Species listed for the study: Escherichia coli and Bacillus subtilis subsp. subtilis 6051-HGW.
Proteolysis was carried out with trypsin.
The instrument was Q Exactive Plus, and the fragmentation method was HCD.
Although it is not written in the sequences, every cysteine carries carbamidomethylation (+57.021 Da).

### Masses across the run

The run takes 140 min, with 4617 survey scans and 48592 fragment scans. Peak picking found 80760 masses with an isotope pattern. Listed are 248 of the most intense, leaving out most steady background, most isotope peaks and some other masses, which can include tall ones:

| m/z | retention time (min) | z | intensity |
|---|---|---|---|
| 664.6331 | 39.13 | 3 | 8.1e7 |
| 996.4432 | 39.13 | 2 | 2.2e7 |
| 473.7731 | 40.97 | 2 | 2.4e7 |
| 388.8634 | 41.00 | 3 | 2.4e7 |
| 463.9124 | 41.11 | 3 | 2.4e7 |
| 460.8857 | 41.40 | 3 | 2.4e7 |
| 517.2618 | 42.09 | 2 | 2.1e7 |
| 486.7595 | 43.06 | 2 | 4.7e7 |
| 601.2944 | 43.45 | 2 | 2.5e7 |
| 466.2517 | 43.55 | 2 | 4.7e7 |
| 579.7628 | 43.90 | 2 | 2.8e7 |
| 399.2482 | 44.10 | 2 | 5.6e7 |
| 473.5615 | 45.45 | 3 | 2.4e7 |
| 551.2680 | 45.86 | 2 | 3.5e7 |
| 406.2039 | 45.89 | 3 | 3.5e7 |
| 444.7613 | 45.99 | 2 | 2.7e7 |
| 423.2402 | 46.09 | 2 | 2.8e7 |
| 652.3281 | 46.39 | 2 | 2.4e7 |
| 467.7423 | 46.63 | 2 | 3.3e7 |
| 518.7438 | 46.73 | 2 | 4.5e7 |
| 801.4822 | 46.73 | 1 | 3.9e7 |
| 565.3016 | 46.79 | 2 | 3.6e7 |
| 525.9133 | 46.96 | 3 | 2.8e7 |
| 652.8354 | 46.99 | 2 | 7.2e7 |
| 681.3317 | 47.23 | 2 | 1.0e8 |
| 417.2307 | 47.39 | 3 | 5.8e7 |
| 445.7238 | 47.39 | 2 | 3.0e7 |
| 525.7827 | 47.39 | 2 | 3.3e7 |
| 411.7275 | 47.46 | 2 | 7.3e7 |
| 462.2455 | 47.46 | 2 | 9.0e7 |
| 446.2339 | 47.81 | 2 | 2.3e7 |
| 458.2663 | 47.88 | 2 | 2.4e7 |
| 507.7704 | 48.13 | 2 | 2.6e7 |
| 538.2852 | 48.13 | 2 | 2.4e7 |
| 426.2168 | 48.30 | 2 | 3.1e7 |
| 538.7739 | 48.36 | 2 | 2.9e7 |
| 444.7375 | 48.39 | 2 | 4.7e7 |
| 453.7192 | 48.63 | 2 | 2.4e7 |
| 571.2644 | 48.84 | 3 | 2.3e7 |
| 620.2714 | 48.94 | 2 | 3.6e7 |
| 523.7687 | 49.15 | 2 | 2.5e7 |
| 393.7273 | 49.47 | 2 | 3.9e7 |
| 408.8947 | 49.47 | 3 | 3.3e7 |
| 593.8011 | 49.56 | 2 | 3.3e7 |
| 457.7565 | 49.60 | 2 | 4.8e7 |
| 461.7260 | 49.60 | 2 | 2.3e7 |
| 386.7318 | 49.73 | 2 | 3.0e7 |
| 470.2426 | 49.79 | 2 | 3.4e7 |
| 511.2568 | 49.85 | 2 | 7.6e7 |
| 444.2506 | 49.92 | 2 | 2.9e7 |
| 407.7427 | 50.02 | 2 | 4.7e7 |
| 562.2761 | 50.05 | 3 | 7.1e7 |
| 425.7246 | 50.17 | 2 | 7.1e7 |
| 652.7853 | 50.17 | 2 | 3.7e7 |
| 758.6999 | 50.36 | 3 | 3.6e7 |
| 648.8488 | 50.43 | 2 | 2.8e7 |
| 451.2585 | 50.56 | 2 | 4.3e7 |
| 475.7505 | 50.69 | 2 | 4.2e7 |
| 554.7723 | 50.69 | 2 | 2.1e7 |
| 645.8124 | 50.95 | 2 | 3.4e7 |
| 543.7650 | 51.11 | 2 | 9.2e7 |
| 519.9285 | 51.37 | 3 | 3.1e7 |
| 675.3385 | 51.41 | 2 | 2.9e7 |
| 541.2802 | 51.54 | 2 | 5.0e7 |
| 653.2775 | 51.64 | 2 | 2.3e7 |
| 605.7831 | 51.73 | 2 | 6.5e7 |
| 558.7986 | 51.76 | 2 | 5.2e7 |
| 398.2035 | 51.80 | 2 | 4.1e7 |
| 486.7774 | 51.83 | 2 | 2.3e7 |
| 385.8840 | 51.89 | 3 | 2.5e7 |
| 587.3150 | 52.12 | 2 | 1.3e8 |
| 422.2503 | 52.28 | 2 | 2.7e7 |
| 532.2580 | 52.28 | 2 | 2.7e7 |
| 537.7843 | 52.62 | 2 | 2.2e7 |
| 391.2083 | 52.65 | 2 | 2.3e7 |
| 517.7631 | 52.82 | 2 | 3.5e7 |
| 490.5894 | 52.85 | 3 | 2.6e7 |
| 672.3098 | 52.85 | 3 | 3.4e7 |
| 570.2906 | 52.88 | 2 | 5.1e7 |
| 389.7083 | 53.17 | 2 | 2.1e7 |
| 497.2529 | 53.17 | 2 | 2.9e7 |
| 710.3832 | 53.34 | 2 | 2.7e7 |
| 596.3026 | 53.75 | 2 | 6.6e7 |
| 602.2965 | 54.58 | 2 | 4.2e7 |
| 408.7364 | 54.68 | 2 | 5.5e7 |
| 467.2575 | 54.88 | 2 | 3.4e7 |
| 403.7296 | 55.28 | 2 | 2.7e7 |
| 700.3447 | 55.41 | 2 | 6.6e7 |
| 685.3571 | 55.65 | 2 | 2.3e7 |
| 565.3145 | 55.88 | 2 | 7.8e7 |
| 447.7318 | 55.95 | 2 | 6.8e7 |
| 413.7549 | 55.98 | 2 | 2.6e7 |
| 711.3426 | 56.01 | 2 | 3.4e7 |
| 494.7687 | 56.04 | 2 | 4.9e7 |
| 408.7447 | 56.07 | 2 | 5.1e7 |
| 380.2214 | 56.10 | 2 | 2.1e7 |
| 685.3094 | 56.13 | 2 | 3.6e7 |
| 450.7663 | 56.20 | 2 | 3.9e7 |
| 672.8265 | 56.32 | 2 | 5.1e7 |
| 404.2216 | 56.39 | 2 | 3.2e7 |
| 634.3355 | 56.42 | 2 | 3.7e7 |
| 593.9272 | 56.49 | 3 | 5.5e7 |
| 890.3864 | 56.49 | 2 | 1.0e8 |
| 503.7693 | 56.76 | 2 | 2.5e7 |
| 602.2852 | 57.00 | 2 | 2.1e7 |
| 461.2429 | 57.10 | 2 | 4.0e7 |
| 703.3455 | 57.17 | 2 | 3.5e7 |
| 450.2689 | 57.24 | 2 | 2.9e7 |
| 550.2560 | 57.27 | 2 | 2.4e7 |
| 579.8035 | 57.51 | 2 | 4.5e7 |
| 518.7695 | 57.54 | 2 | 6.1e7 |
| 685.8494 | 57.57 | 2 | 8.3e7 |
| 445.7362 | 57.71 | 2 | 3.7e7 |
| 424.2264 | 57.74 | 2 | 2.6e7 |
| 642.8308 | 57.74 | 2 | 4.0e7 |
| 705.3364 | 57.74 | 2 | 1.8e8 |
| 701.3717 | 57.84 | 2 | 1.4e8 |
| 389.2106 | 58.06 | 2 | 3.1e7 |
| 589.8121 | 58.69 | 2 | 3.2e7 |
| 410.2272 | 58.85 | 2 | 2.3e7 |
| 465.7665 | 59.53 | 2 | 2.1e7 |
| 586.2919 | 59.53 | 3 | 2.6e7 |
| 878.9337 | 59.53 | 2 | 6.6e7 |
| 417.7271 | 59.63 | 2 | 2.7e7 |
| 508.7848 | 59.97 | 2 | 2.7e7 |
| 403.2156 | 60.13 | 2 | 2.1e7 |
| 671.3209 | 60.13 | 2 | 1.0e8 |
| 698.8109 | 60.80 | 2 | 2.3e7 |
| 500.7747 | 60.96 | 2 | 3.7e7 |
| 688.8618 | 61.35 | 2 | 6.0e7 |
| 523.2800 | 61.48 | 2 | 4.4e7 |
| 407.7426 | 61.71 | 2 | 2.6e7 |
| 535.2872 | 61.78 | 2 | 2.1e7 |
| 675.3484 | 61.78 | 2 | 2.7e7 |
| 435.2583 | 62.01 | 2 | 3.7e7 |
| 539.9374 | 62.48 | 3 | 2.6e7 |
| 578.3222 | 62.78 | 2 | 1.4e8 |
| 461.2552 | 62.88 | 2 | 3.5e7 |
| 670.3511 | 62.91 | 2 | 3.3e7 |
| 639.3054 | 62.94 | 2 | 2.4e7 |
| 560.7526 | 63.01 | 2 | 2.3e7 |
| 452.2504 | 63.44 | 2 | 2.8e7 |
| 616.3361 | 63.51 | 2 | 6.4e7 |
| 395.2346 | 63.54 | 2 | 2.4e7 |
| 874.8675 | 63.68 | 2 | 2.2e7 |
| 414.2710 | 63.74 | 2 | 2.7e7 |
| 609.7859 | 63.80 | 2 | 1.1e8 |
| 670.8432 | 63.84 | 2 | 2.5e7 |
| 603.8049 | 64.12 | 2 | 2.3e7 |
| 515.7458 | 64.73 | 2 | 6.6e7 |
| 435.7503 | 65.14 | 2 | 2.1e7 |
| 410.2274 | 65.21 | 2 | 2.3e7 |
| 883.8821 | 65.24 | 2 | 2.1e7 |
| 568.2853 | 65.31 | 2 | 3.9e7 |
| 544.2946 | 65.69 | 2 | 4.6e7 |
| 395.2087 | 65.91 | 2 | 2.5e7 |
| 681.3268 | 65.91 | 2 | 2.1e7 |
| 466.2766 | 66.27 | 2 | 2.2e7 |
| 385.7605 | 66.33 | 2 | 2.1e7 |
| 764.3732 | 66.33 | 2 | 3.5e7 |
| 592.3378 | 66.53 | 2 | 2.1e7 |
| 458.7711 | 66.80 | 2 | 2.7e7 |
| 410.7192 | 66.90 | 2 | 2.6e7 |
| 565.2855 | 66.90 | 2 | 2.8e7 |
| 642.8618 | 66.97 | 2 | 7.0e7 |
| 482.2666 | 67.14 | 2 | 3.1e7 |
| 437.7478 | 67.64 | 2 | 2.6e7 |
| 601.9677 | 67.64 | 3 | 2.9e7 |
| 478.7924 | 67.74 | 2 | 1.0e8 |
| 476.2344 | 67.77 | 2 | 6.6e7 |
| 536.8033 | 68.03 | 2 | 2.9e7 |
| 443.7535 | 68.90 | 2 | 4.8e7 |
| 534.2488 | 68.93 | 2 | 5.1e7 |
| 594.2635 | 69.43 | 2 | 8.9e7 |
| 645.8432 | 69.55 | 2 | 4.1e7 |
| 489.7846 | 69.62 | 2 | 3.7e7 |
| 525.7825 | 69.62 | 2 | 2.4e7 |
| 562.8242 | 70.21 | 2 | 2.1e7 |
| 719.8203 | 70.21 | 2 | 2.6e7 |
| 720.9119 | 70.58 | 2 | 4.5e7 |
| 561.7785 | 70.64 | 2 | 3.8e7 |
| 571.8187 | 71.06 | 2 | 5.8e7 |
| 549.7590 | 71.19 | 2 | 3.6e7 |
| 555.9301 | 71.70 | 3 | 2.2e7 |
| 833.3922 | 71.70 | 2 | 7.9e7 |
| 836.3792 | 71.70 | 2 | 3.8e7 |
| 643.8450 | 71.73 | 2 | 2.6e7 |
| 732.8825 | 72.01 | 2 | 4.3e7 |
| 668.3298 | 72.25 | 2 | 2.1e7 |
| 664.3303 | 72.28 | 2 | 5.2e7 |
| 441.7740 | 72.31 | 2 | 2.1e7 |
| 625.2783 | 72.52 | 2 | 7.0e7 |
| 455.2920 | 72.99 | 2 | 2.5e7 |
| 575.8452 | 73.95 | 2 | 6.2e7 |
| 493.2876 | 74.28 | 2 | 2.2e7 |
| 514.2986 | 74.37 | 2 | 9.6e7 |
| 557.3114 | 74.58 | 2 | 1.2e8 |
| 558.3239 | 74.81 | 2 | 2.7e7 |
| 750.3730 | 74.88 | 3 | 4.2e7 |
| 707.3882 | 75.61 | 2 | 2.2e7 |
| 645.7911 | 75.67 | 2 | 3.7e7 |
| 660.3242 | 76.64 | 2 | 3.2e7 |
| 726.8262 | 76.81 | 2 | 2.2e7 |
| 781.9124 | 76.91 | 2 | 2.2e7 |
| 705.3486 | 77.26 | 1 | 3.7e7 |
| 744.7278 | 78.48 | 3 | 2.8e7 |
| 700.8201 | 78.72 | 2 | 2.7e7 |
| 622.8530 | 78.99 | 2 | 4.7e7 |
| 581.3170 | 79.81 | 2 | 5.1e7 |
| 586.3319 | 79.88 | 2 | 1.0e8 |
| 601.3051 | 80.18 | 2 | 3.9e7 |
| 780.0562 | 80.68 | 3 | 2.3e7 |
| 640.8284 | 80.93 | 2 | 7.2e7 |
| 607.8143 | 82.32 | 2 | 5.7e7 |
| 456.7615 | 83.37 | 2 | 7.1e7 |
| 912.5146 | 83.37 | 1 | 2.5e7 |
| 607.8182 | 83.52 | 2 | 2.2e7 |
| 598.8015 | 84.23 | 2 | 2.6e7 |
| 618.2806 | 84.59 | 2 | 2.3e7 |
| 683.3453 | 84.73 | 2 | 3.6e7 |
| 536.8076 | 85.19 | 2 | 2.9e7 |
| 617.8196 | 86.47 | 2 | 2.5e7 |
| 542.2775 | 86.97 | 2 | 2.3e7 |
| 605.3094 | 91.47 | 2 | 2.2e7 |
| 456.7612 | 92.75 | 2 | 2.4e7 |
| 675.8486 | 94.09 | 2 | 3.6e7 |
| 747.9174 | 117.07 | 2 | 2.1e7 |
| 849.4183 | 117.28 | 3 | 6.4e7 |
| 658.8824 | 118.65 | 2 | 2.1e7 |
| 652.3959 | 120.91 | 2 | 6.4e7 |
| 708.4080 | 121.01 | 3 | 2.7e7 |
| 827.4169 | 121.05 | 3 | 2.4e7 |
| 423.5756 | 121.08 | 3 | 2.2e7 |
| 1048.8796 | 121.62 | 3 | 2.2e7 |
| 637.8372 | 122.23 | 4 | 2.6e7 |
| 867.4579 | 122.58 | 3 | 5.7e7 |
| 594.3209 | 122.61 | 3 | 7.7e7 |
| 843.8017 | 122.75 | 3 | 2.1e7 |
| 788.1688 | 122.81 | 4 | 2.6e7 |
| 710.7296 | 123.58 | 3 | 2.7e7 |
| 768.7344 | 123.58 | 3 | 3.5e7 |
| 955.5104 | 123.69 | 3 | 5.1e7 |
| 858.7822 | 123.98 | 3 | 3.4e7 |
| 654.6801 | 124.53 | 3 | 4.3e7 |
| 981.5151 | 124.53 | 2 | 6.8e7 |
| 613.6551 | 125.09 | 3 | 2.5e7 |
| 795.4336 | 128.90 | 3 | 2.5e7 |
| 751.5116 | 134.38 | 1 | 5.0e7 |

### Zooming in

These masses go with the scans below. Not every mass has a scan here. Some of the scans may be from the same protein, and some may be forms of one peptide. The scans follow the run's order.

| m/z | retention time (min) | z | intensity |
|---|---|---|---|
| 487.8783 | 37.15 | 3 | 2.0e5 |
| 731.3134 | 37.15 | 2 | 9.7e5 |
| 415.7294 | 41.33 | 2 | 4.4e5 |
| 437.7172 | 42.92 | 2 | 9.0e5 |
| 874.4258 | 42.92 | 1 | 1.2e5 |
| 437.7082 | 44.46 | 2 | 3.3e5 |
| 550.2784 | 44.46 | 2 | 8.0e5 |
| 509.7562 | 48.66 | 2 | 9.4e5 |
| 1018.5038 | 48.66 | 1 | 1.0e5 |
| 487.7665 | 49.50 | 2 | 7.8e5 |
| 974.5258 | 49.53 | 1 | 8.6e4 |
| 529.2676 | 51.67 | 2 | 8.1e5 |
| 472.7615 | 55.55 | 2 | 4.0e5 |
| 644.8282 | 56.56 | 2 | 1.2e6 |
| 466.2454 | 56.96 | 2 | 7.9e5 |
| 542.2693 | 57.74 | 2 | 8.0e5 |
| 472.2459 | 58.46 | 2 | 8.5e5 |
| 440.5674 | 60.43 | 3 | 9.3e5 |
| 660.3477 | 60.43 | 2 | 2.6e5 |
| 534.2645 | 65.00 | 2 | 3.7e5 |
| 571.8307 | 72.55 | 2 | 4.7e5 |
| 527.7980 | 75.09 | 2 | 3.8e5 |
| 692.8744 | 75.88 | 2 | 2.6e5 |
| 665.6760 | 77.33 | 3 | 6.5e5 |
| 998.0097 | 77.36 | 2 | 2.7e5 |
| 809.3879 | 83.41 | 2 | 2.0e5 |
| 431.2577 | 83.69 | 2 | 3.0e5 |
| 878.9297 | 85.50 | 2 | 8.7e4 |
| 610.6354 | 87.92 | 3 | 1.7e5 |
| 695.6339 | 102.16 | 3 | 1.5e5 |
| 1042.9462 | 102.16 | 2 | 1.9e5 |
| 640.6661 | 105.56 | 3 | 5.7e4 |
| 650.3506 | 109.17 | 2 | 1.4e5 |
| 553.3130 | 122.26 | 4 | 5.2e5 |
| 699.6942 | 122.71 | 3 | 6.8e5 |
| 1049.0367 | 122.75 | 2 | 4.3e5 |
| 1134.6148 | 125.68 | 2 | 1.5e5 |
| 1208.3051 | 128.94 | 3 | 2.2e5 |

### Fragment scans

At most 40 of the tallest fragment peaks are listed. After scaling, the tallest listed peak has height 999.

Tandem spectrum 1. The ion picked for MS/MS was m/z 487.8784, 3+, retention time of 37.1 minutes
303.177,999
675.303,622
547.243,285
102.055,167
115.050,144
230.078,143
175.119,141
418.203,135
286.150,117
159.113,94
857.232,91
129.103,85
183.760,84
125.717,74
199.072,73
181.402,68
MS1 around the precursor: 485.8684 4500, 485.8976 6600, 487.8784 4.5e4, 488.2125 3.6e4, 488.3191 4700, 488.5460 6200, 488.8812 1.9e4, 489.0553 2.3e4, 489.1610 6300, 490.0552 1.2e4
Ranked matches: {"GGESVNDQGAEDQR": "strong, 90%"}
Protein: Chaperone protein ClpB (clpB, P63285)
Peak annotations: immonium E (102.06), b2 (115.05), y1 (175.12), internal ND (230.08), y2-NH3 (286.15), y2 (303.18), y3 (418.20), y4 (547.24), y6 (675.30)

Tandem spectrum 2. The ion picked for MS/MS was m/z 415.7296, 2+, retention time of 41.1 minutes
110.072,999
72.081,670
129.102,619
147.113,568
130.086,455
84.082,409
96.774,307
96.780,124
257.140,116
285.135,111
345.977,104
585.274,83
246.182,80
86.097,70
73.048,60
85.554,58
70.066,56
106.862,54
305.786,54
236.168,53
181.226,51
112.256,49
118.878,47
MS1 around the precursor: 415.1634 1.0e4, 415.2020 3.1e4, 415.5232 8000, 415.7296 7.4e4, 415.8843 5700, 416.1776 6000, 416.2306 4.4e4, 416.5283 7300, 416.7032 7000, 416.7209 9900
Ranked matches: {"KFDGHVK": "very weak, 35%"}
Protein: 4-hydroxybenzoate octaprenyltransferase (ubiA, P0AGK3), if the peptide is right
Peak annotations: immonium V (72.08), immonium K-NH3 (84.08), immonium H (110.07), y1-H2O (129.10), y1-NH3 (130.09), y1 (147.11), y2 (246.18), b5 (585.27)

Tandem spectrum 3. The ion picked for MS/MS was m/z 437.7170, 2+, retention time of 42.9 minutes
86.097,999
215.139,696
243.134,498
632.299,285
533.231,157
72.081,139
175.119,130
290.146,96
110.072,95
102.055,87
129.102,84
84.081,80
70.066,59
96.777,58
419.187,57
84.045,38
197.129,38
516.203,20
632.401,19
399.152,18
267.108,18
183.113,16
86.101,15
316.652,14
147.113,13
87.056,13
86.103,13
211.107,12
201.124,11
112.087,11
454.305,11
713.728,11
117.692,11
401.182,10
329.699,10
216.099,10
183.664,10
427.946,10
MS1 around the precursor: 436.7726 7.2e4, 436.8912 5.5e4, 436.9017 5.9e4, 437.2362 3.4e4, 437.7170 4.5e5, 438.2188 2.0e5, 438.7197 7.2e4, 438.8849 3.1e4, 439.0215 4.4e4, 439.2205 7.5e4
Ranked matches: {"LEVNEDR": "very strong, 99%"}
Protein: Chaperone protein ClpB (clpB, P63285)
Peak annotations: immonium V (72.08), immonium E-H2O (84.05), immonium L/I (86.10), immonium N (87.06), immonium E (102.06), immonium R-NH3 (112.09), y1 (175.12), a2 (215.14), b2 (243.13), y2 (290.15), y5++ (316.65), y3 (419.19), y4-NH3 (516.20), y4 (533.23), y5 (632.30)

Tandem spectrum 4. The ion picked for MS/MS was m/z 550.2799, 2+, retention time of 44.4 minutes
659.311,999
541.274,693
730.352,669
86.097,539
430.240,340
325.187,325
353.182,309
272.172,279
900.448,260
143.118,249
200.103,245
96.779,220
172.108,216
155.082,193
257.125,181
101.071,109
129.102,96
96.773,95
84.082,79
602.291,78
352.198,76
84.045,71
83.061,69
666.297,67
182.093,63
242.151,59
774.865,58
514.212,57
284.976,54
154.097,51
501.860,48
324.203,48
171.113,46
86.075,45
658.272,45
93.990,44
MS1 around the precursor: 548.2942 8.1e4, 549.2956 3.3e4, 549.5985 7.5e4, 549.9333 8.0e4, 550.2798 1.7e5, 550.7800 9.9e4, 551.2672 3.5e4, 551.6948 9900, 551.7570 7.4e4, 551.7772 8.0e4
Ranked matches: {"QAGLAGGDSPAR": "very strong, 99%"}
Protein: Multifunctional conjugation protein TraI (traI, P14565)
Peak annotations: immonium Q-NH3 (84.05), immonium L/I (86.10), a1 (101.07), internal GL-CO (143.12), internal GL (171.11), a2 (172.11), b2-H2O (182.09), b2 (200.10), internal AGL (242.15), b3 (257.13), b4-H2O (352.20), b4-NH3 (353.18), y4 (430.24), p-H2O++ (541.27), y6 (602.29), y7 (659.31), y8 (730.35), y10 (900.45)

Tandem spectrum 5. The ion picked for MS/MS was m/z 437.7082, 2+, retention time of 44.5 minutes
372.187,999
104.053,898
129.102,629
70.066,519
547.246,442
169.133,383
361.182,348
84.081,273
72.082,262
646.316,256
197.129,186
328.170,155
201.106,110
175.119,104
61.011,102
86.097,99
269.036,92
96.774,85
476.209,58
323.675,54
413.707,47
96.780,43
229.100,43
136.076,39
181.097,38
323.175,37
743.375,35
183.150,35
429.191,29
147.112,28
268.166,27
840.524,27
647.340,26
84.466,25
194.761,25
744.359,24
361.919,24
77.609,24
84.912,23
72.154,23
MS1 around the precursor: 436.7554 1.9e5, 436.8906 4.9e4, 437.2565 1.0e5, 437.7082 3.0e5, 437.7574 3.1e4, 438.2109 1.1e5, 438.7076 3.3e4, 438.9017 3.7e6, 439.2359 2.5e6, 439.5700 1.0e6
Ranked matches: {"MPVADGER": "very strong, 99%"}
Protein: Multifunctional conjugation protein TraI (traI, P14565)
Peak annotations: immonium P (70.07), immonium V (72.08), immonium M (104.05), internal PV-CO (169.13), y1 (175.12), internal PV (197.13), a2 (201.11), b2 (229.10), internal PVA (268.17), b3 (328.17), y3 (361.18), y7++ (372.19), p-NH3++ (429.19), y4 (476.21), y5 (547.25), y6 (646.32), y7 (743.38)

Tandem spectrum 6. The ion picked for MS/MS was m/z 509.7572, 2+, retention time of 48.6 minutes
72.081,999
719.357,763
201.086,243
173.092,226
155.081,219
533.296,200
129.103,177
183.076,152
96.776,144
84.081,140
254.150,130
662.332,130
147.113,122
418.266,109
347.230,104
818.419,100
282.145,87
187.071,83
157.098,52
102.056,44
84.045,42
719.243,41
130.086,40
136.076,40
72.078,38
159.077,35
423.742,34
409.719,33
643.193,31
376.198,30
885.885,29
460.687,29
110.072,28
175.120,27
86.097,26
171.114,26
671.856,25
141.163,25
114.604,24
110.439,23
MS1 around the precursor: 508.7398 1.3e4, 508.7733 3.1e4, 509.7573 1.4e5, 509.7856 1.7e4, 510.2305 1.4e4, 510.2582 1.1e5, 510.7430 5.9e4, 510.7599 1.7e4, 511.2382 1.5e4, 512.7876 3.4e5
Ranked matches: {"EAVGEDASLK": "very strong, 99%"}
Protein: Multifunctional conjugation protein TraI (traI, P14565)
Peak annotations: immonium V (72.08), immonium E-H2O (84.05), immonium K-NH3 (84.08), immonium L/I (86.10), a1 (102.06), y1-H2O (129.10), y1-NH3 (130.09), y1 (147.11), internal VG (157.10), internal AS (159.08), internal AV (171.11), a2 (173.09), b2-H2O (183.08), internal GE (187.07), b2 (201.09), b3-H2O (282.15), y3 (347.23), y8++ (409.72), y4 (418.27), y5 (533.30), y6 (662.33), y7 (719.36), y8 (818.42)

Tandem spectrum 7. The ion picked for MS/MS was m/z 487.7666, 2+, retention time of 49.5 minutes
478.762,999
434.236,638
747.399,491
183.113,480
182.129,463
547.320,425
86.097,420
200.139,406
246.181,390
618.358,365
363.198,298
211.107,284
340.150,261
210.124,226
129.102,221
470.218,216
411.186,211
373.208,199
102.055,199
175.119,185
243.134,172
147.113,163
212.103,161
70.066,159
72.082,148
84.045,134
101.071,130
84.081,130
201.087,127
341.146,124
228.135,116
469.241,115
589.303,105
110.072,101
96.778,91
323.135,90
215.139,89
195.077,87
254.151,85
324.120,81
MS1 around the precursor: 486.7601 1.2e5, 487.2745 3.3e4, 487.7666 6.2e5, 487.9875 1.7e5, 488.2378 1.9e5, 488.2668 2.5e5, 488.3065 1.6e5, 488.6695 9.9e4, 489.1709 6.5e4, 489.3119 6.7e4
Ranked matches: {"QVEALASTR": "very strong, 99%"}
Protein: Multifunctional conjugation protein TraI (traI, P14565)
Peak annotations: immonium V (72.08), immonium E-H2O (84.05), immonium L/I (86.10), a1 (101.07), immonium E (102.06), y1 (175.12), a2 (200.14), internal EA (201.09), b2-H2O (210.12), b2-NH3 (211.11), b2 (228.14), b3-NH3 (340.15), y3 (363.20), internal LAST (373.21), b4-NH3 (411.19), y4 (434.24), p-H2O++ (478.76), y5 (547.32), y6 (618.36), y7 (747.40)

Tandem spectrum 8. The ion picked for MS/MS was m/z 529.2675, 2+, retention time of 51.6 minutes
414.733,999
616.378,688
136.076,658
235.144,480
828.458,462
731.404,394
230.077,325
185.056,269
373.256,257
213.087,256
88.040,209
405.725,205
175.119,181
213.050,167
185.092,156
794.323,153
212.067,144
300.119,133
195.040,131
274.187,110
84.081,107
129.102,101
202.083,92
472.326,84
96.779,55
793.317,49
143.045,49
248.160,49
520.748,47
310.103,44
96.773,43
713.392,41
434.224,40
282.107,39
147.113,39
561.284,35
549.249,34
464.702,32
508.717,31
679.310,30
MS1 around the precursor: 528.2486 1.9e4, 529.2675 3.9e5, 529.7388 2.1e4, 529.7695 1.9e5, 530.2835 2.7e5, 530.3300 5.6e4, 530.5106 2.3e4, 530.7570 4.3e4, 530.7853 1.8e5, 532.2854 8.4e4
Ranked matches: {"DNPDSGVVVR": "very strong, 99%"}
Protein: Multifunctional conjugation protein TraI (traI, P14565)
Peak annotations: a1 (88.04), y1 (175.12), internal PD-CO (185.09), a2 (202.08), b2-H2O (212.07), b2-NH3 (213.05), internal PD (213.09), b2 (230.08), y2 (274.19), internal PDS-H2O (282.11), internal PDS (300.12), b3-NH3 (310.10), y3 (373.26), y8-H2O++ (405.73), y8++ (414.73), y4 (472.33), y6 (616.38), y7-H2O (713.39), y7 (731.40), y8 (828.46)

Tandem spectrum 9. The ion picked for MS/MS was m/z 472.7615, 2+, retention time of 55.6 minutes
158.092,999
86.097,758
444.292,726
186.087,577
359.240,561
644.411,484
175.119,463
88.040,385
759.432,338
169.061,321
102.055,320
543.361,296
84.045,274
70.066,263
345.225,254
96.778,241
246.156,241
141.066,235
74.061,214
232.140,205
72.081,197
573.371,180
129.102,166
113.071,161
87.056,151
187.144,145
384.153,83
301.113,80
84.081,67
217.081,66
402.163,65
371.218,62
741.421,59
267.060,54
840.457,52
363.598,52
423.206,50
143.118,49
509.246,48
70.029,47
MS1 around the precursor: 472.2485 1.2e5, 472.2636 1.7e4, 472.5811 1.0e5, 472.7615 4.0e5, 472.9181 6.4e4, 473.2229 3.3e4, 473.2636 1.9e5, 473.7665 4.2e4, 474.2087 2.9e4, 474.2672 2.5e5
Ranked matches: {"NADTVVIGR": "very strong, 99%"}
Protein: Lipoate-protein ligase A (lplA, P60776)
Peak annotations: immonium V (72.08), immonium T (74.06), immonium L/I (86.10), a1 (87.06), immonium D (88.04), a2 (158.09), b2-NH3 (169.06), y1 (175.12), b2 (186.09), internal DT (217.08), y2 (232.14), b3 (301.11), y3 (345.23), y7-H2O++ (371.22), b4-H2O (384.15), b4 (402.16), y4 (444.29), y5 (543.36), y6 (644.41), y7-H2O (741.42), y7 (759.43)

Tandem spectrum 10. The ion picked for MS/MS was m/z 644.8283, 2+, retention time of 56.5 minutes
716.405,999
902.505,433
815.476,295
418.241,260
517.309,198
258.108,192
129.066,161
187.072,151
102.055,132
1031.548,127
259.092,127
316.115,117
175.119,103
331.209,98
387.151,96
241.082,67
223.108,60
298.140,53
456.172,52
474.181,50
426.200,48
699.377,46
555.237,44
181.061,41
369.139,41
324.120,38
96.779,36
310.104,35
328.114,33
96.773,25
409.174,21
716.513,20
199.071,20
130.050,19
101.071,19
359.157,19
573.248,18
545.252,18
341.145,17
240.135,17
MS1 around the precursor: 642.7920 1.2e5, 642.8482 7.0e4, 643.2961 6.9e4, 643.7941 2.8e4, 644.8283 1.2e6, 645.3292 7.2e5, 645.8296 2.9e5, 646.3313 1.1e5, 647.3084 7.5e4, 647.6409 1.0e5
Ranked matches: {"AGEESVAQVSGVR": "very strong, 99%"}
Protein: Multifunctional conjugation protein TraI (traI, P14565)
Peak annotations: a2 (101.07), immonium E (102.06), b2 (129.07), y1 (175.12), internal GE (187.07), internal EE-H2O (241.08), b3 (258.11), internal EE (259.09), internal GEE (316.12), y3 (331.21), a4 (359.16), b4-H2O (369.14), b4 (387.15), y4 (418.24), b5-H2O (456.17), b5 (474.18), y5 (517.31), b6-H2O (555.24), b6 (573.25), y7-NH3 (699.38), y7 (716.41), y8 (815.48), y9 (902.51), y10 (1031.55)

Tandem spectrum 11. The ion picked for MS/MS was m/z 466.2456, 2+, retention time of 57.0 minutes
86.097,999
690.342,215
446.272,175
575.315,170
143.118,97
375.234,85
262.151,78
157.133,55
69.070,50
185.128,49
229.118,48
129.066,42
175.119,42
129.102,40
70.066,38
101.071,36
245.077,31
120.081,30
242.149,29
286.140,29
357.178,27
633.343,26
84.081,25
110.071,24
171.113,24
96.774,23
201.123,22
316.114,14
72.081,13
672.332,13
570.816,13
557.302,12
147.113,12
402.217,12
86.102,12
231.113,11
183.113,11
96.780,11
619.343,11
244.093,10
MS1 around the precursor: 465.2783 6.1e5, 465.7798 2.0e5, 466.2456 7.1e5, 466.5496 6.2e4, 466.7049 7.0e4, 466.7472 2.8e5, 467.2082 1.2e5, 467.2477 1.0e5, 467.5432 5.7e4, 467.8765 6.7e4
Ranked matches: {"AGIDEAISR": "very strong, 99%"}
Protein: Multifunctional conjugation protein TraI (traI, P14565)
Peak annotations: immonium L/I (86.10), a2 (101.07), b2 (129.07), internal GI-CO (143.12), internal AI-CO (157.13), internal GI (171.11), y1 (175.12), internal IS-H2O (183.11), internal AI (185.13), internal IS (201.12), internal ID (229.12), b3 (242.15), internal DE (245.08), y2 (262.15), internal GID (286.14), internal DEA (316.11), b4 (357.18), y3 (375.23), y7++ (402.22), y4 (446.27), y5-H2O (557.30), y5 (575.32), y6-H2O (672.33), y6 (690.34)

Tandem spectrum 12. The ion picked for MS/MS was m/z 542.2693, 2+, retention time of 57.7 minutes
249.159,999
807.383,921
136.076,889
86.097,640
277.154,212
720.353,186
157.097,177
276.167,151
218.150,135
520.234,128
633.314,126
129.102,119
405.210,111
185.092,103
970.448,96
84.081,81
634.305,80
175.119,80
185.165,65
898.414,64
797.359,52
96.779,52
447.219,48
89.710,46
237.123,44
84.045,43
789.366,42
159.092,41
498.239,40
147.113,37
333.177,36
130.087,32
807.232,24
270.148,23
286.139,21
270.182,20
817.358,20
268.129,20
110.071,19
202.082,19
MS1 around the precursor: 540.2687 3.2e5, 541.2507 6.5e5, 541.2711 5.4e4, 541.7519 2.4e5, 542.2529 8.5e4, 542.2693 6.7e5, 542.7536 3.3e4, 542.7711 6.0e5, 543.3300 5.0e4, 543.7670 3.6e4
Ranked matches: {"LYSSLDETR": "very strong, 99%"}
Protein: Multifunctional conjugation protein TraI (traI, P14565)
Peak annotations: immonium E-H2O (84.05), immonium L/I (86.10), immonium Y (136.08), y1 (175.12), a2 (249.16), y2 (276.17), b2 (277.15), y3 (405.21), y4 (520.23), y5 (633.31), y6 (720.35), y7-H2O (789.37), y7 (807.38), y8 (970.45)

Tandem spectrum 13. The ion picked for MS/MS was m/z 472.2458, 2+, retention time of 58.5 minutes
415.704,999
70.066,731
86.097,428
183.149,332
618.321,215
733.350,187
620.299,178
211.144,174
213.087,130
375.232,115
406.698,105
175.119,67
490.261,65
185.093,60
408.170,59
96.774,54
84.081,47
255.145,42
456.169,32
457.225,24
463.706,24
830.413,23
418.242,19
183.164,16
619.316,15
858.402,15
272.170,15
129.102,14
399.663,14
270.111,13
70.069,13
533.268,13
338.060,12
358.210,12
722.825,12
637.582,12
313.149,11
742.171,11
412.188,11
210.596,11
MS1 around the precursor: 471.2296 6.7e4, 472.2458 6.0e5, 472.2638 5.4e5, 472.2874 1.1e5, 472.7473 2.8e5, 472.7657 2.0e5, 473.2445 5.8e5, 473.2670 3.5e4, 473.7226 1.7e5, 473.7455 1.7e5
Ranked matches: {"LPDGADLSR": "very strong, 99%"}
Protein: Multifunctional conjugation protein TraI (traI, P14565)
Peak annotations: immonium P (70.07), immonium L/I (86.10), y1 (175.12), a2 (183.15), internal PD-CO (185.09), b2 (211.14), internal PD (213.09), internal PDG (270.11), y3-NH3 (358.21), y3 (375.23), y8-H2O++ (406.70), y8++ (415.70), internal PDGAD (456.17), y4 (490.26), y6 (618.32), y7 (733.35)

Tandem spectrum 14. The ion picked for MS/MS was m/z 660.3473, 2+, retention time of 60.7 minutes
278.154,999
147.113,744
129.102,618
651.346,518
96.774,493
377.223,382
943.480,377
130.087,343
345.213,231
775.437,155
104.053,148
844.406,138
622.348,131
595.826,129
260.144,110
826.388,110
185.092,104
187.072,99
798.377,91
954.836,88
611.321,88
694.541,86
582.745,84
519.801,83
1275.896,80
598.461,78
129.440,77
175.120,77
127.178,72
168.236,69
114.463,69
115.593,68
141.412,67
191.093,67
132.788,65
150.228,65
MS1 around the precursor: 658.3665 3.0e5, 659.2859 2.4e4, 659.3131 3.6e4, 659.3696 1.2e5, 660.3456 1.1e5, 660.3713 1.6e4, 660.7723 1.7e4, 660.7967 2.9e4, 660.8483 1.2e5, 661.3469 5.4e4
Ranked matches: {"ETGEKDALVVMK": "very strong, 99%"}
Protein: Acetyl-coenzyme A carboxylase carboxyl transferase subunit beta (accD, P0A9Q6)
Peak annotations: immonium M (104.05), y1-H2O (129.10), y1-NH3 (130.09), y1 (147.11), internal GE (187.07), y2-H2O (260.14), y2 (278.15), y3 (377.22), y11++ (595.83), p-H2O++ (651.35), y7 (775.44), b8-H2O (826.39), b8 (844.41), b9 (943.48)

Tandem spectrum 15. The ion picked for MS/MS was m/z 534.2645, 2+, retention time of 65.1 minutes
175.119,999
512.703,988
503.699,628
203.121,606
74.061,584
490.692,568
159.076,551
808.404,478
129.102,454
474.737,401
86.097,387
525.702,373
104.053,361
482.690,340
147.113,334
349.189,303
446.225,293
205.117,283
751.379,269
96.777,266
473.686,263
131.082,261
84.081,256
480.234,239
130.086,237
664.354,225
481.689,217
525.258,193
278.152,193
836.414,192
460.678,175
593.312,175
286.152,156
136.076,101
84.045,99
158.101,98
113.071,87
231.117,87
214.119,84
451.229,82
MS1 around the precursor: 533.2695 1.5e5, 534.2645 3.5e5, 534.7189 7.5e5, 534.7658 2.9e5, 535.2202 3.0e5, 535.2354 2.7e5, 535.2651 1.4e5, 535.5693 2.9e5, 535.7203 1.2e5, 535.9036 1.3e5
Ranked matches: {"TGTGSALMAMK": "very strong, 99%"}
Protein: Multifunctional conjugation protein TraI (traI, P14565)
Peak annotations: a1 (74.06), immonium K-NH3 (84.08), immonium L/I (86.10), immonium M (104.05), y1-H2O (129.10), y1-NH3 (130.09), a2 (131.08), y1 (147.11), b2 (159.08), y2 (278.15), y3 (349.19), y9-H2O++ (446.23), y10-H2O++ (474.74), y4 (480.23), p-H2O++ (525.26), y5 (593.31), y6 (664.35), y7 (751.38), y8 (808.40)

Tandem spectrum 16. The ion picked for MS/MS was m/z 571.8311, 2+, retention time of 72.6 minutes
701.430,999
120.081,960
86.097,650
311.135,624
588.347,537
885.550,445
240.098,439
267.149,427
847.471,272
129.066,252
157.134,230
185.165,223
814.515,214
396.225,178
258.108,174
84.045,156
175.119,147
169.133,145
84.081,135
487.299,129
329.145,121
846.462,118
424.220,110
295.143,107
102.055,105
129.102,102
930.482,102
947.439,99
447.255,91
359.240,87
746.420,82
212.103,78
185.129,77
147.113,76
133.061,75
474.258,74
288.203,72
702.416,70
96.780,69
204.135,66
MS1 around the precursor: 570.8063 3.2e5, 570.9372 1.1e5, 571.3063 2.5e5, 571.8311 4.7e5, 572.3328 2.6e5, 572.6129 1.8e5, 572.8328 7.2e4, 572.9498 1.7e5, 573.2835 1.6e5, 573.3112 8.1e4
Ranked matches: {"EQAILTQAIR": "very strong, 99%"}
Protein: Multifunctional conjugation protein TraI (traI, P14565)
Peak annotations: immonium E-H2O (84.05), immonium L/I (86.10), a1 (102.06), internal AI-CO (157.13), y1 (175.12), internal AI (185.13), b2-H2O (240.10), b2 (258.11), y2 (288.20), b3-H2O (311.14), b3 (329.15), y3 (359.24), b4-H2O (424.22), y4 (487.30), y5 (588.35), y6 (701.43), y7 (814.52), y8 (885.55)

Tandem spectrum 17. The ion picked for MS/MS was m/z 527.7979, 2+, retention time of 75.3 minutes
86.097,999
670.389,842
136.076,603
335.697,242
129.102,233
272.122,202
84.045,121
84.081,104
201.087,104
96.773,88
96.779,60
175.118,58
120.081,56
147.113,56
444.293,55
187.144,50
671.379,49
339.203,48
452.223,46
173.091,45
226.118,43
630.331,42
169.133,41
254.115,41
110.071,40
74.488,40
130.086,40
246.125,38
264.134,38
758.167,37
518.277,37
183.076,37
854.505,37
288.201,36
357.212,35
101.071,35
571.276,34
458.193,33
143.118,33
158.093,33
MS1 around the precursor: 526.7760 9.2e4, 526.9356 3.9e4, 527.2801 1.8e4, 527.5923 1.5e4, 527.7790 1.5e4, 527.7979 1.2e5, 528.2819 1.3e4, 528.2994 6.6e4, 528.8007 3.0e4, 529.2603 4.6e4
Ranked matches: {"EAALPEGVLR": "very strong, 99%"}
Protein: Multifunctional conjugation protein TraI (traI, P14565)
Peak annotations: immonium E-H2O (84.05), immonium L/I (86.10), y1-NH3 (158.09), a2 (173.09), y1 (175.12), b2-H2O (183.08), b2 (201.09), b3-H2O (254.12), b3 (272.12), y2 (288.20), y6++ (335.70), y4 (444.29), y6 (670.39), y8 (854.51)

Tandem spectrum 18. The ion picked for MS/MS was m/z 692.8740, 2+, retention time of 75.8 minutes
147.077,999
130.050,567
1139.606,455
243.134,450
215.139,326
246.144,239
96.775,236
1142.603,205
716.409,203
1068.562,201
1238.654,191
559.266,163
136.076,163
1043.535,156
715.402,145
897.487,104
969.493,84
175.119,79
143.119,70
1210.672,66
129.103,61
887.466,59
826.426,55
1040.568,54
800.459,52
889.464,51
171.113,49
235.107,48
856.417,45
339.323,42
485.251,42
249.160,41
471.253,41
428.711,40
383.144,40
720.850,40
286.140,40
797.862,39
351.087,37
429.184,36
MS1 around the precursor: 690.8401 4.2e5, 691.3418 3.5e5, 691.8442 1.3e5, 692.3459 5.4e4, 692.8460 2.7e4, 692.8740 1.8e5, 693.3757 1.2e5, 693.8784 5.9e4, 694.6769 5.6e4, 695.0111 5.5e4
Relative to scan 3, this peptide measures about 510.31 Da heavier. The peaks in common include that scan's b2. Shifted by that mass: that scan's y2 to 800.46 (y7 here), y4 to 1043.54 (y9 here), y5 to 1142.60 (y10 here).
Ranked matches: {"LEVNEDRIVAVQ": "very strong, 99%"}
Protein: Chaperone protein ClpB (clpB, P63285)
Peak annotations: y1-NH3 (130.05), internal VA-CO (143.12), y1 (147.08), internal VA (171.11), a2 (215.14), b2 (243.13), y2 (246.14), b7++ (428.71), b8++ (485.25), y7 (800.46), b7 (856.42), b8 (969.49), a9 (1040.57), y9 (1043.54), b9 (1068.56), b10 (1139.61), y10 (1142.60), a11 (1210.67), b11 (1238.65)

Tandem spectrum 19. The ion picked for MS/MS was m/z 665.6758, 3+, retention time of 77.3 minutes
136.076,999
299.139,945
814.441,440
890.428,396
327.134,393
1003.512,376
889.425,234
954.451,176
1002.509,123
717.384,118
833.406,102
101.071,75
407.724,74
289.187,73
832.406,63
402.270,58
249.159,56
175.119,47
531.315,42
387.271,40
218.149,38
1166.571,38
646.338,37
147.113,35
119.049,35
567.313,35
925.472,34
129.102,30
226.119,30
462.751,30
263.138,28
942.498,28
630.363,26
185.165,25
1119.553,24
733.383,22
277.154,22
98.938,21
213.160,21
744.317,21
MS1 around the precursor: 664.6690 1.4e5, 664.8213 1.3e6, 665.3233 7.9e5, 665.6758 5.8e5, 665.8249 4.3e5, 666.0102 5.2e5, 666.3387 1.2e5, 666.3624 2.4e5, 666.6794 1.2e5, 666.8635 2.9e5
Ranked matches: {"LPQVEGTGGDVQPSQDLVR": "strong, 90%"}
Protein: Chaperone protein ClpB (clpB, P63285)
Peak annotations: immonium Q (101.07), y1 (175.12), y3 (387.27), y7++ (407.72), y8-H2O++ (462.75), b5 (567.31), y6 (717.38), y7 (814.44), y8-NH3 (925.47), y8 (942.50), b10 (954.45)

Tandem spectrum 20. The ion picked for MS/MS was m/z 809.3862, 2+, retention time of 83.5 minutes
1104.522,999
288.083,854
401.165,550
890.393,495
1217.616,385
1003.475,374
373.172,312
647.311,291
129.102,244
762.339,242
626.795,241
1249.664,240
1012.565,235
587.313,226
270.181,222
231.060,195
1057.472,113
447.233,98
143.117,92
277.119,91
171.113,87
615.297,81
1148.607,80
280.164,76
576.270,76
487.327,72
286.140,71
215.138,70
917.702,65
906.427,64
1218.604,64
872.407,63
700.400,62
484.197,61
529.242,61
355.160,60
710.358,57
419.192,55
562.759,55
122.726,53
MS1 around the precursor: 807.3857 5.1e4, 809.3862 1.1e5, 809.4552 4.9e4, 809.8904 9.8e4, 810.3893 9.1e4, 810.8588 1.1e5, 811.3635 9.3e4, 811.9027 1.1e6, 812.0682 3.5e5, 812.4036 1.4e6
Ranked matches: {"DDGLITLQDAEGNTR": "very strong, 99%"}
Protein: Multifunctional conjugation protein TraI (traI, P14565)
Peak annotations: internal GL-CO (143.12), internal GL (171.11), internal IT (215.14), b2 (231.06), internal DGL (286.14), b3 (288.08), a4 (373.17), b4 (401.17), y4 (447.23), y5 (576.27), b6 (615.30), y6 (647.31), y7 (762.34), y8 (890.39), y9 (1003.48), y10 (1104.52), y11 (1217.62)

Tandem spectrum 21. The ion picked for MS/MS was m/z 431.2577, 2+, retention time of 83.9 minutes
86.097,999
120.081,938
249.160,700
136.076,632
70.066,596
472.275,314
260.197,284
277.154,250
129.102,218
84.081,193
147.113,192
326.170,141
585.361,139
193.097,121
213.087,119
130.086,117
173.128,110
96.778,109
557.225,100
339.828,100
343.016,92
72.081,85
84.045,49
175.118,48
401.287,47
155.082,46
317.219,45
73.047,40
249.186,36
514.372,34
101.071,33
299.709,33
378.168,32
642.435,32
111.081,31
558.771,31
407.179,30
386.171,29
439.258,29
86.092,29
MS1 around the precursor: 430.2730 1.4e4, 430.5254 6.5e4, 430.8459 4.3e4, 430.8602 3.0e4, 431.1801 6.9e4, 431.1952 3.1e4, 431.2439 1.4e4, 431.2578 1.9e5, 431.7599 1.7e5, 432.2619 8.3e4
Ranked matches: {"LYLPDIK": "weak, 50%"}
Protein: DNA polymerase I (polA, P00582), if the peptide is right
Peak annotations: immonium P (70.07), immonium K-NH3 (84.08), immonium L/I (86.10), y1-H2O (129.10), y1-NH3 (130.09), immonium Y (136.08), y1 (147.11), internal PD (213.09), a2 (249.16), y2 (260.20), b2 (277.15), internal LPD (326.17), internal LPDI (439.26), y4 (472.28), y5 (585.36)

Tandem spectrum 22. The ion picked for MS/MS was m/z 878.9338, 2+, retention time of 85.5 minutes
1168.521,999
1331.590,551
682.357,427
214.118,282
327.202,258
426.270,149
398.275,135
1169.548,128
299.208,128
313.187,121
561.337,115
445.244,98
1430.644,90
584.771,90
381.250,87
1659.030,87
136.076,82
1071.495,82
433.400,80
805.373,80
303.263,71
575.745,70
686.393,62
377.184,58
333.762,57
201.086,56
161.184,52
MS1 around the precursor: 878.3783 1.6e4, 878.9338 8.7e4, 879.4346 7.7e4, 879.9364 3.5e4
Ranked matches: {"GGVIVYPTDSGYALGCK": "strong, 90%"}
Protein: Uncharacterized protein YciO (yciO, P0AFR4)
Peak annotations: immonium Y (136.08), b3 (214.12), a4 (299.21), b4 (327.20), a5 (398.28), b5 (426.27), y11++ (584.77), b7 (686.39), y10 (1071.50), y11 (1168.52), y12 (1331.59), y13 (1430.64)

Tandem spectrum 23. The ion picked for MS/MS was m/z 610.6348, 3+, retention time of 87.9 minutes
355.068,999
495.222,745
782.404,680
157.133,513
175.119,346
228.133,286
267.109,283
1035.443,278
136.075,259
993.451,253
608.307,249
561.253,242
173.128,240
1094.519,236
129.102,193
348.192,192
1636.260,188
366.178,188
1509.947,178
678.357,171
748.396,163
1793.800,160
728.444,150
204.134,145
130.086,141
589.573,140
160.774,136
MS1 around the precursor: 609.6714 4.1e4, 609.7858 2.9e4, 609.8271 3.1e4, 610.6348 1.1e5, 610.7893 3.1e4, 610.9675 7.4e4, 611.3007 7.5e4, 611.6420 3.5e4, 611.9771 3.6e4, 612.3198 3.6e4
Ranked matches: {"[+42.0106]-SHVELQPGFDFQQAGK": "strong, 90%"}
Protein: Arabinose 5-phosphate isomerase KdsD (kdsD, Q8X9J0)
Peak annotations: y1-H2O (129.10), y1-NH3 (130.09), y2 (204.13), b2 (267.11), b3 (366.18), b4 (495.22), b5 (608.31), y6 (678.36), y14++ (782.40), y10 (1094.52)

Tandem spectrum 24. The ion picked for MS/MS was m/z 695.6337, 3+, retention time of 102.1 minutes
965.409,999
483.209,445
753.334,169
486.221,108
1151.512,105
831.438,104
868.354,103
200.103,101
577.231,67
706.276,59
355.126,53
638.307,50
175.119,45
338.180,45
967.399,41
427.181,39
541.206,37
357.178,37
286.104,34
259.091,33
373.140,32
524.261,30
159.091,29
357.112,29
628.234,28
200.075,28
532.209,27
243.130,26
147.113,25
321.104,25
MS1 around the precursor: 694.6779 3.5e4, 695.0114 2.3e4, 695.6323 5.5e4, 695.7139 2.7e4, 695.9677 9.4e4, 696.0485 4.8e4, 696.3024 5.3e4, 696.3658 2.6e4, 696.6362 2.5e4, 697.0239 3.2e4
Ranked matches: {"[+42.0106]-SSSCIEEVSVPDDNWYR": "very strong, 99%"}
Protein: Cyclopropane-fatty-acyl-phospholipid synthase (cfa, P0A9H7)
Peak annotations: immonium W (159.09), y1 (175.12), internal EE (259.09), b3-H2O (286.10), y2 (338.18), internal VPDD (427.18), y7++ (483.21), y3 (524.26), internal CIEE (532.21), b5 (577.23), internal PDDNW (628.23), y4 (638.31), b6 (706.28), y5 (753.33), y6 (868.35), y7 (965.41), y9 (1151.51)

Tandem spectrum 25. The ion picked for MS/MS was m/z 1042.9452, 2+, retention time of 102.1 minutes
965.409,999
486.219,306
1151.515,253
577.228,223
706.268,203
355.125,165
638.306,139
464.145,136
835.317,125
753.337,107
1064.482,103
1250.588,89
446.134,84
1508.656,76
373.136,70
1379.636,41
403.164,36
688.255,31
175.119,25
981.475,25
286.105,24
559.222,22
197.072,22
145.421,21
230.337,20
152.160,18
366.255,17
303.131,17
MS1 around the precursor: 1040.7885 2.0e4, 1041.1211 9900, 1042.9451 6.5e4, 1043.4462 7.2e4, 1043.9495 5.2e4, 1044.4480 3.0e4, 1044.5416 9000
The same neutral mass as scan 24, in a different charge state and at about the same time. Shared peaks include that scan's b5, b6, y1, y4, y5, y7 and y9.
Ranked matches: {"[+42.0106]-SSSCIEEVSVPDDNWYR": "very strong, 99%"}
Protein: Cyclopropane-fatty-acyl-phospholipid synthase (cfa, P0A9H7)
Peak annotations: y1 (175.12), b3-H2O (286.11), internal CIE (403.16), b4-H2O (446.13), b4 (464.15), b5-H2O (559.22), b5 (577.23), y4 (638.31), b6-H2O (688.26), b6 (706.27), y5 (753.34), b7 (835.32), y7 (965.41), y8 (1064.48), y9 (1151.52), y10 (1250.59), y11 (1379.64), y12 (1508.66)

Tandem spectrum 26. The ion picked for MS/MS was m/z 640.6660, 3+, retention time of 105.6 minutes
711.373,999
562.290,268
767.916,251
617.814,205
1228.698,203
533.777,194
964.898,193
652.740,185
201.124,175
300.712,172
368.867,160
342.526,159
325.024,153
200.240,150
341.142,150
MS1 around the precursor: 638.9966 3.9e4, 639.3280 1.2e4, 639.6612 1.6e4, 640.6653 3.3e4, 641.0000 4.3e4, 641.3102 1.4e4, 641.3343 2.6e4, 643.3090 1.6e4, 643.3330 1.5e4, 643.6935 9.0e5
Ranked matches: {"GAEQLGLQGSVDKDVFTR": "weak, 60%"}
Protein: Multifunctional conjugation protein TraI (traI, P14565), if the peptide is right
Peak annotations: y9++ (533.78), y10++ (562.29), y11-NH3++ (617.81), y13++ (711.37), y14++ (767.92)

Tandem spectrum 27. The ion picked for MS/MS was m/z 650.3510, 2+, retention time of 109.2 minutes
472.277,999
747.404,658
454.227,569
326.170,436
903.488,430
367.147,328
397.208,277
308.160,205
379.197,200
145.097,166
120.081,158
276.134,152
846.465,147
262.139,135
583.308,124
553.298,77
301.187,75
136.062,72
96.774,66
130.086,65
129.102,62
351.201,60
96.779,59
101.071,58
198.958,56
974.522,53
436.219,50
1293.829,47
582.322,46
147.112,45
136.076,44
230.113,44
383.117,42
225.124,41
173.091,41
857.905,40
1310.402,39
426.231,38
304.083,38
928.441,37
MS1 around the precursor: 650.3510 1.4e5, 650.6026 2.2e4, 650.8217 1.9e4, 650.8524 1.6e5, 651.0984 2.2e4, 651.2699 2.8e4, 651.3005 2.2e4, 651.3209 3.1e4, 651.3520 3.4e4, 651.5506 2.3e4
Ranked matches: {"[-17.0265]-QLTAGVFQPLDK": "very strong, 99%"}
Protein: Putrescine-binding periplasmic protein PotF (potF, P31133)
Peak annotations: immonium Q (101.07), immonium F (120.08), y1-H2O (129.10), y1-NH3 (130.09), internal TA-CO (145.10), y1 (147.11), internal TA (173.09), b2 (225.12), internal TAG (230.11), y2 (262.14), internal FQ (276.13), b3-H2O (308.16), b3 (326.17), b4-H2O (379.20), b4 (397.21), a5 (426.23), b5-H2O (436.22), b5 (454.23), y4 (472.28), b6 (553.30), y5-H2O (582.32), y5-NH3 (583.31), y6 (747.40), y7 (846.47), y8 (903.49), y9 (974.52)

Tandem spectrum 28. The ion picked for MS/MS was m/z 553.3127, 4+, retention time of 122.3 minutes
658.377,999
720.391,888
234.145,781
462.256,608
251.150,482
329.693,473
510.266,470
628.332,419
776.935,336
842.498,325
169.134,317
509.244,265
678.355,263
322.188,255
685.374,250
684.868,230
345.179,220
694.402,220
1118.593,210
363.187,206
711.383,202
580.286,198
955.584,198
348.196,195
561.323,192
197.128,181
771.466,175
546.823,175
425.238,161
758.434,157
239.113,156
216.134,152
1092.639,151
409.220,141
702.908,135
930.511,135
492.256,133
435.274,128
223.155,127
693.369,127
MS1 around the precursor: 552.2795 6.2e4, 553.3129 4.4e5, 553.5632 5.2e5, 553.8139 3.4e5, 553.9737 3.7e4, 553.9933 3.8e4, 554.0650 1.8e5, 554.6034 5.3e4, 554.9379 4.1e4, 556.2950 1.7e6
Ranked matches: {"SALHTPAQQAIHLALPVVESK": "very strong, 99%"}
Protein: Multifunctional conjugation protein TraI (traI, P14565)
Peak annotations: internal PV-CO (169.13), internal PV (197.13), y2-H2O (216.13), internal LH-CO (223.16), y2 (234.15), internal HT (239.11), internal LH (251.15), internal ALH (322.19), y6++ (329.69), y3-H2O (345.18), y3 (363.19), b4 (409.22), internal PVVE (425.24), internal AIHL (435.27), y4 (462.26), b5-H2O (492.26), b5 (510.27), y10++ (546.82), y5 (561.32), b12++ (628.33), y6 (658.38), b7 (678.36), b13++ (684.87), b13++ 13C (685.37), y13-NH3++ (694.40), y13++ (702.91), b14-H2O++ (711.38), b14++ (720.39), y14-NH3++ (758.43), y7 (771.47), b15++ (776.94), y8 (842.50), y9 (955.58), y10 (1092.64), b11 (1118.59)

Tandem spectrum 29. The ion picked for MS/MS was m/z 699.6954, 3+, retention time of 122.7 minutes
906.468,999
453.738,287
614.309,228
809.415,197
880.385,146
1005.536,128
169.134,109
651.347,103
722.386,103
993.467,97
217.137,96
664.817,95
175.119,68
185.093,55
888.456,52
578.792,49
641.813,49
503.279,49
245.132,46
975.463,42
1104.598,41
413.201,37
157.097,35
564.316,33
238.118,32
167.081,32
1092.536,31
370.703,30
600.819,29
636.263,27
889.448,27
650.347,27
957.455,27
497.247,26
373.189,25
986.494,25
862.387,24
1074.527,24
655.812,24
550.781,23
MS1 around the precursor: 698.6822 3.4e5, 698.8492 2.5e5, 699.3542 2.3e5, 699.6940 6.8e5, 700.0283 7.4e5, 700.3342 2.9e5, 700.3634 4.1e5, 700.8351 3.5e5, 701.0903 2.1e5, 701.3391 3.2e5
Ranked matches: {"LMAGSTGFDLVVPSASFLER": "very strong, 99%"}
Protein: Putrescine-binding periplasmic protein PotF (potF, P31133)
Peak annotations: internal PS-CO (157.10), internal PS-H2O (167.08), y1 (175.12), internal PS (185.09), a2 (217.14), b2 (245.13), b4 (373.19), y8++ (453.74), y9++ (503.28), y4 (564.32), y5 (651.35), y6 (722.39), y7 (809.42), b9-H2O (862.39), b9 (880.39), y8-H2O (888.46), y8-NH3 (889.45), y8 (906.47), b10-H2O (975.46), b10 (993.47), y9 (1005.54), b11-H2O (1074.53), b11 (1092.54), y10 (1104.60)

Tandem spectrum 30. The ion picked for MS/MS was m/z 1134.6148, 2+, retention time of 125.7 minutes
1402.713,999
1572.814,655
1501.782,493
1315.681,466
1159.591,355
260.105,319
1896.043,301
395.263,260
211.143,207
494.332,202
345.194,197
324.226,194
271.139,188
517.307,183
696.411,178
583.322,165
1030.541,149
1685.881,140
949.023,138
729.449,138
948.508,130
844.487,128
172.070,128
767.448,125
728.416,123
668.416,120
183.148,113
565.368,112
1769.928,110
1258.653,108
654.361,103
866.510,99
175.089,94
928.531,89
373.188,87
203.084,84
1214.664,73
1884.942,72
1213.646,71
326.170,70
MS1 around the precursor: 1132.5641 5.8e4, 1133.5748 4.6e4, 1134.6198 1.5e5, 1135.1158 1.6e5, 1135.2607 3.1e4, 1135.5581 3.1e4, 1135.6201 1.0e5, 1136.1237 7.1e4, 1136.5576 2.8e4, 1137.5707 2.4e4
Ranked matches: {"AMGLPLLAVSGVEADDVIGTLAR": "very strong, 99%"}
Protein: DNA polymerase I (polA, P00582)
Peak annotations: a2 (175.09), internal LP-CO (183.15), b2 (203.08), internal LP (211.14), b3 (260.11), internal LPL (324.23), a4 (345.19), b4 (373.19), internal PLLA (395.26), internal PLLAV (494.33), y5 (517.31), b6 (583.32), a7 (668.42), b7 (696.41), y7 (729.45), b8 (767.45), y8 (844.49), b9 (866.51), y19++ (948.51), y10 (1030.54), y11 (1159.59), y12 (1258.65), y13 (1315.68), y14 (1402.71), y15 (1501.78), y16 (1572.81), y17 (1685.88), y19 (1896.04)

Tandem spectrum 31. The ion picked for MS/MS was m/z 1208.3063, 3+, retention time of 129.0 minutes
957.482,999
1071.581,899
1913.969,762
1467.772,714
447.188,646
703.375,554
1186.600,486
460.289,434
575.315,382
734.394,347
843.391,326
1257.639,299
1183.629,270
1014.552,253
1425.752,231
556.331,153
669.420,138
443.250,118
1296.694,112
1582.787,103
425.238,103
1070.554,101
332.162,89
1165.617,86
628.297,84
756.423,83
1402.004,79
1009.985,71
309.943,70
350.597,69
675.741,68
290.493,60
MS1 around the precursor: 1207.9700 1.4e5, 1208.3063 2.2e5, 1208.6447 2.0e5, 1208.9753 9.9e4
Ranked matches: no peptide assigned

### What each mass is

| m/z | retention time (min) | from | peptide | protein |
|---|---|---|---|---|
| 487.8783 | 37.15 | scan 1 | GGESVNDQGAEDQR | clpB |
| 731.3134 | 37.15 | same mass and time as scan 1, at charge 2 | GGESVNDQGAEDQR | clpB |
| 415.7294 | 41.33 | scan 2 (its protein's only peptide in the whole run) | KFDGHVK (only a guess) | ubiA, if the peptide is right (rests on one peptide) |
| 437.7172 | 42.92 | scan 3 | LEVNEDR | clpB |
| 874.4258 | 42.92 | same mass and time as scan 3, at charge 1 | LEVNEDR | clpB |
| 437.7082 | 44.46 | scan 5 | MPVADGER | traI |
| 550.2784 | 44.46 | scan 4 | QAGLAGGDSPAR | traI |
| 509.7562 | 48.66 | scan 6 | EAVGEDASLK | traI |
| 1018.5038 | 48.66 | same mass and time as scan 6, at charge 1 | EAVGEDASLK | traI |
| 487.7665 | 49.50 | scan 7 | QVEALASTR | traI |
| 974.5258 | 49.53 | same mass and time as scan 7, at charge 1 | QVEALASTR | traI |
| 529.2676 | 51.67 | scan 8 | DNPDSGVVVR | traI |
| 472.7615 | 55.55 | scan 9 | NADTVVIGR | lplA |
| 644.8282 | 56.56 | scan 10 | AGEESVAQVSGVR | traI |
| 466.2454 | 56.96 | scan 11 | AGIDEAISR | traI |
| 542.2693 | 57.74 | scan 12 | LYSSLDETR | traI |
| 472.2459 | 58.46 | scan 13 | LPDGADLSR | traI |
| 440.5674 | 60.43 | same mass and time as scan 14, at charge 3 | ETGEKDALVVMK | accD |
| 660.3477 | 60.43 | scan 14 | ETGEKDALVVMK | accD |
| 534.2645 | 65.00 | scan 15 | TGTGSALMAMK | traI |
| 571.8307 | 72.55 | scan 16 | EQAILTQAIR | traI |
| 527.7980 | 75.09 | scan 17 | EAALPEGVLR | traI |
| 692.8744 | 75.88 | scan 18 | LEVNEDRIVAVQ | clpB |
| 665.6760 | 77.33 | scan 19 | LPQVEGTGGDVQPSQDLVR | clpB |
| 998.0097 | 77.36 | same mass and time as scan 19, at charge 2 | LPQVEGTGGDVQPSQDLVR | clpB |
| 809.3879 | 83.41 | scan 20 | DDGLITLQDAEGNTR | traI |
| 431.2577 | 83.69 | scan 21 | LYLPDIK (only a guess) | polA, if the peptide is right |
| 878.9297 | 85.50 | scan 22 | GGVIVYPTDSGYALGCK | yciO |
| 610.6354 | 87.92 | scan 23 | [+42.0106]-SHVELQPGFDFQQAGK | kdsD |
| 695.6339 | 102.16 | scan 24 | [+42.0106]-SSSCIEEVSVPDDNWYR | cfa |
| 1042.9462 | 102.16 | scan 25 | [+42.0106]-SSSCIEEVSVPDDNWYR | cfa |
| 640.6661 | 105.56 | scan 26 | GAEQLGLQGSVDKDVFTR (uncertain) | traI, if the peptide is right |
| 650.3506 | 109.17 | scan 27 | [-17.0265]-QLTAGVFQPLDK | potF |
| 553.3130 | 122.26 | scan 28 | SALHTPAQQAIHLALPVVESK | traI |
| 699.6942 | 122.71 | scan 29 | LMAGSTGFDLVVPSASFLER | potF |
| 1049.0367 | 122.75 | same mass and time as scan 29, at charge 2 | LMAGSTGFDLVVPSASFLER | potF |
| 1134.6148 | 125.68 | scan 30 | AMGLPLLAVSGVEADDVIGTLAR | polA |
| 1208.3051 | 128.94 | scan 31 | unlabelled | - |

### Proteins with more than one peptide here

- Scans 1, 3, 18 and 19: 4 peptides of Chaperone protein ClpB (clpB, P63285). These scans cover residues 71-89, 145-158 and 846-857 of its 857 residues.
- Scans 4, 5, 6, 7, 8, 10, 11, 12, 13, 15, 16, 17, 20 and 28: 14 peptides of Multifunctional conjugation protein TraI (traI, P14565). These scans cover residues 60-68, 116-124, 243-252, 359-367, 541-551, 593-615, 710-717, 814-822, 858-878, 1303-1317, 1503-1514, 1597-1606 and 1705-1714 of its 1756 residues. Scan 26 may belong here too.
- Scans 27 and 29: 2 peptides of Putrescine-binding periplasmic protein PotF (potF, P31133). These scans cover residues 72-103 of its 370 residues.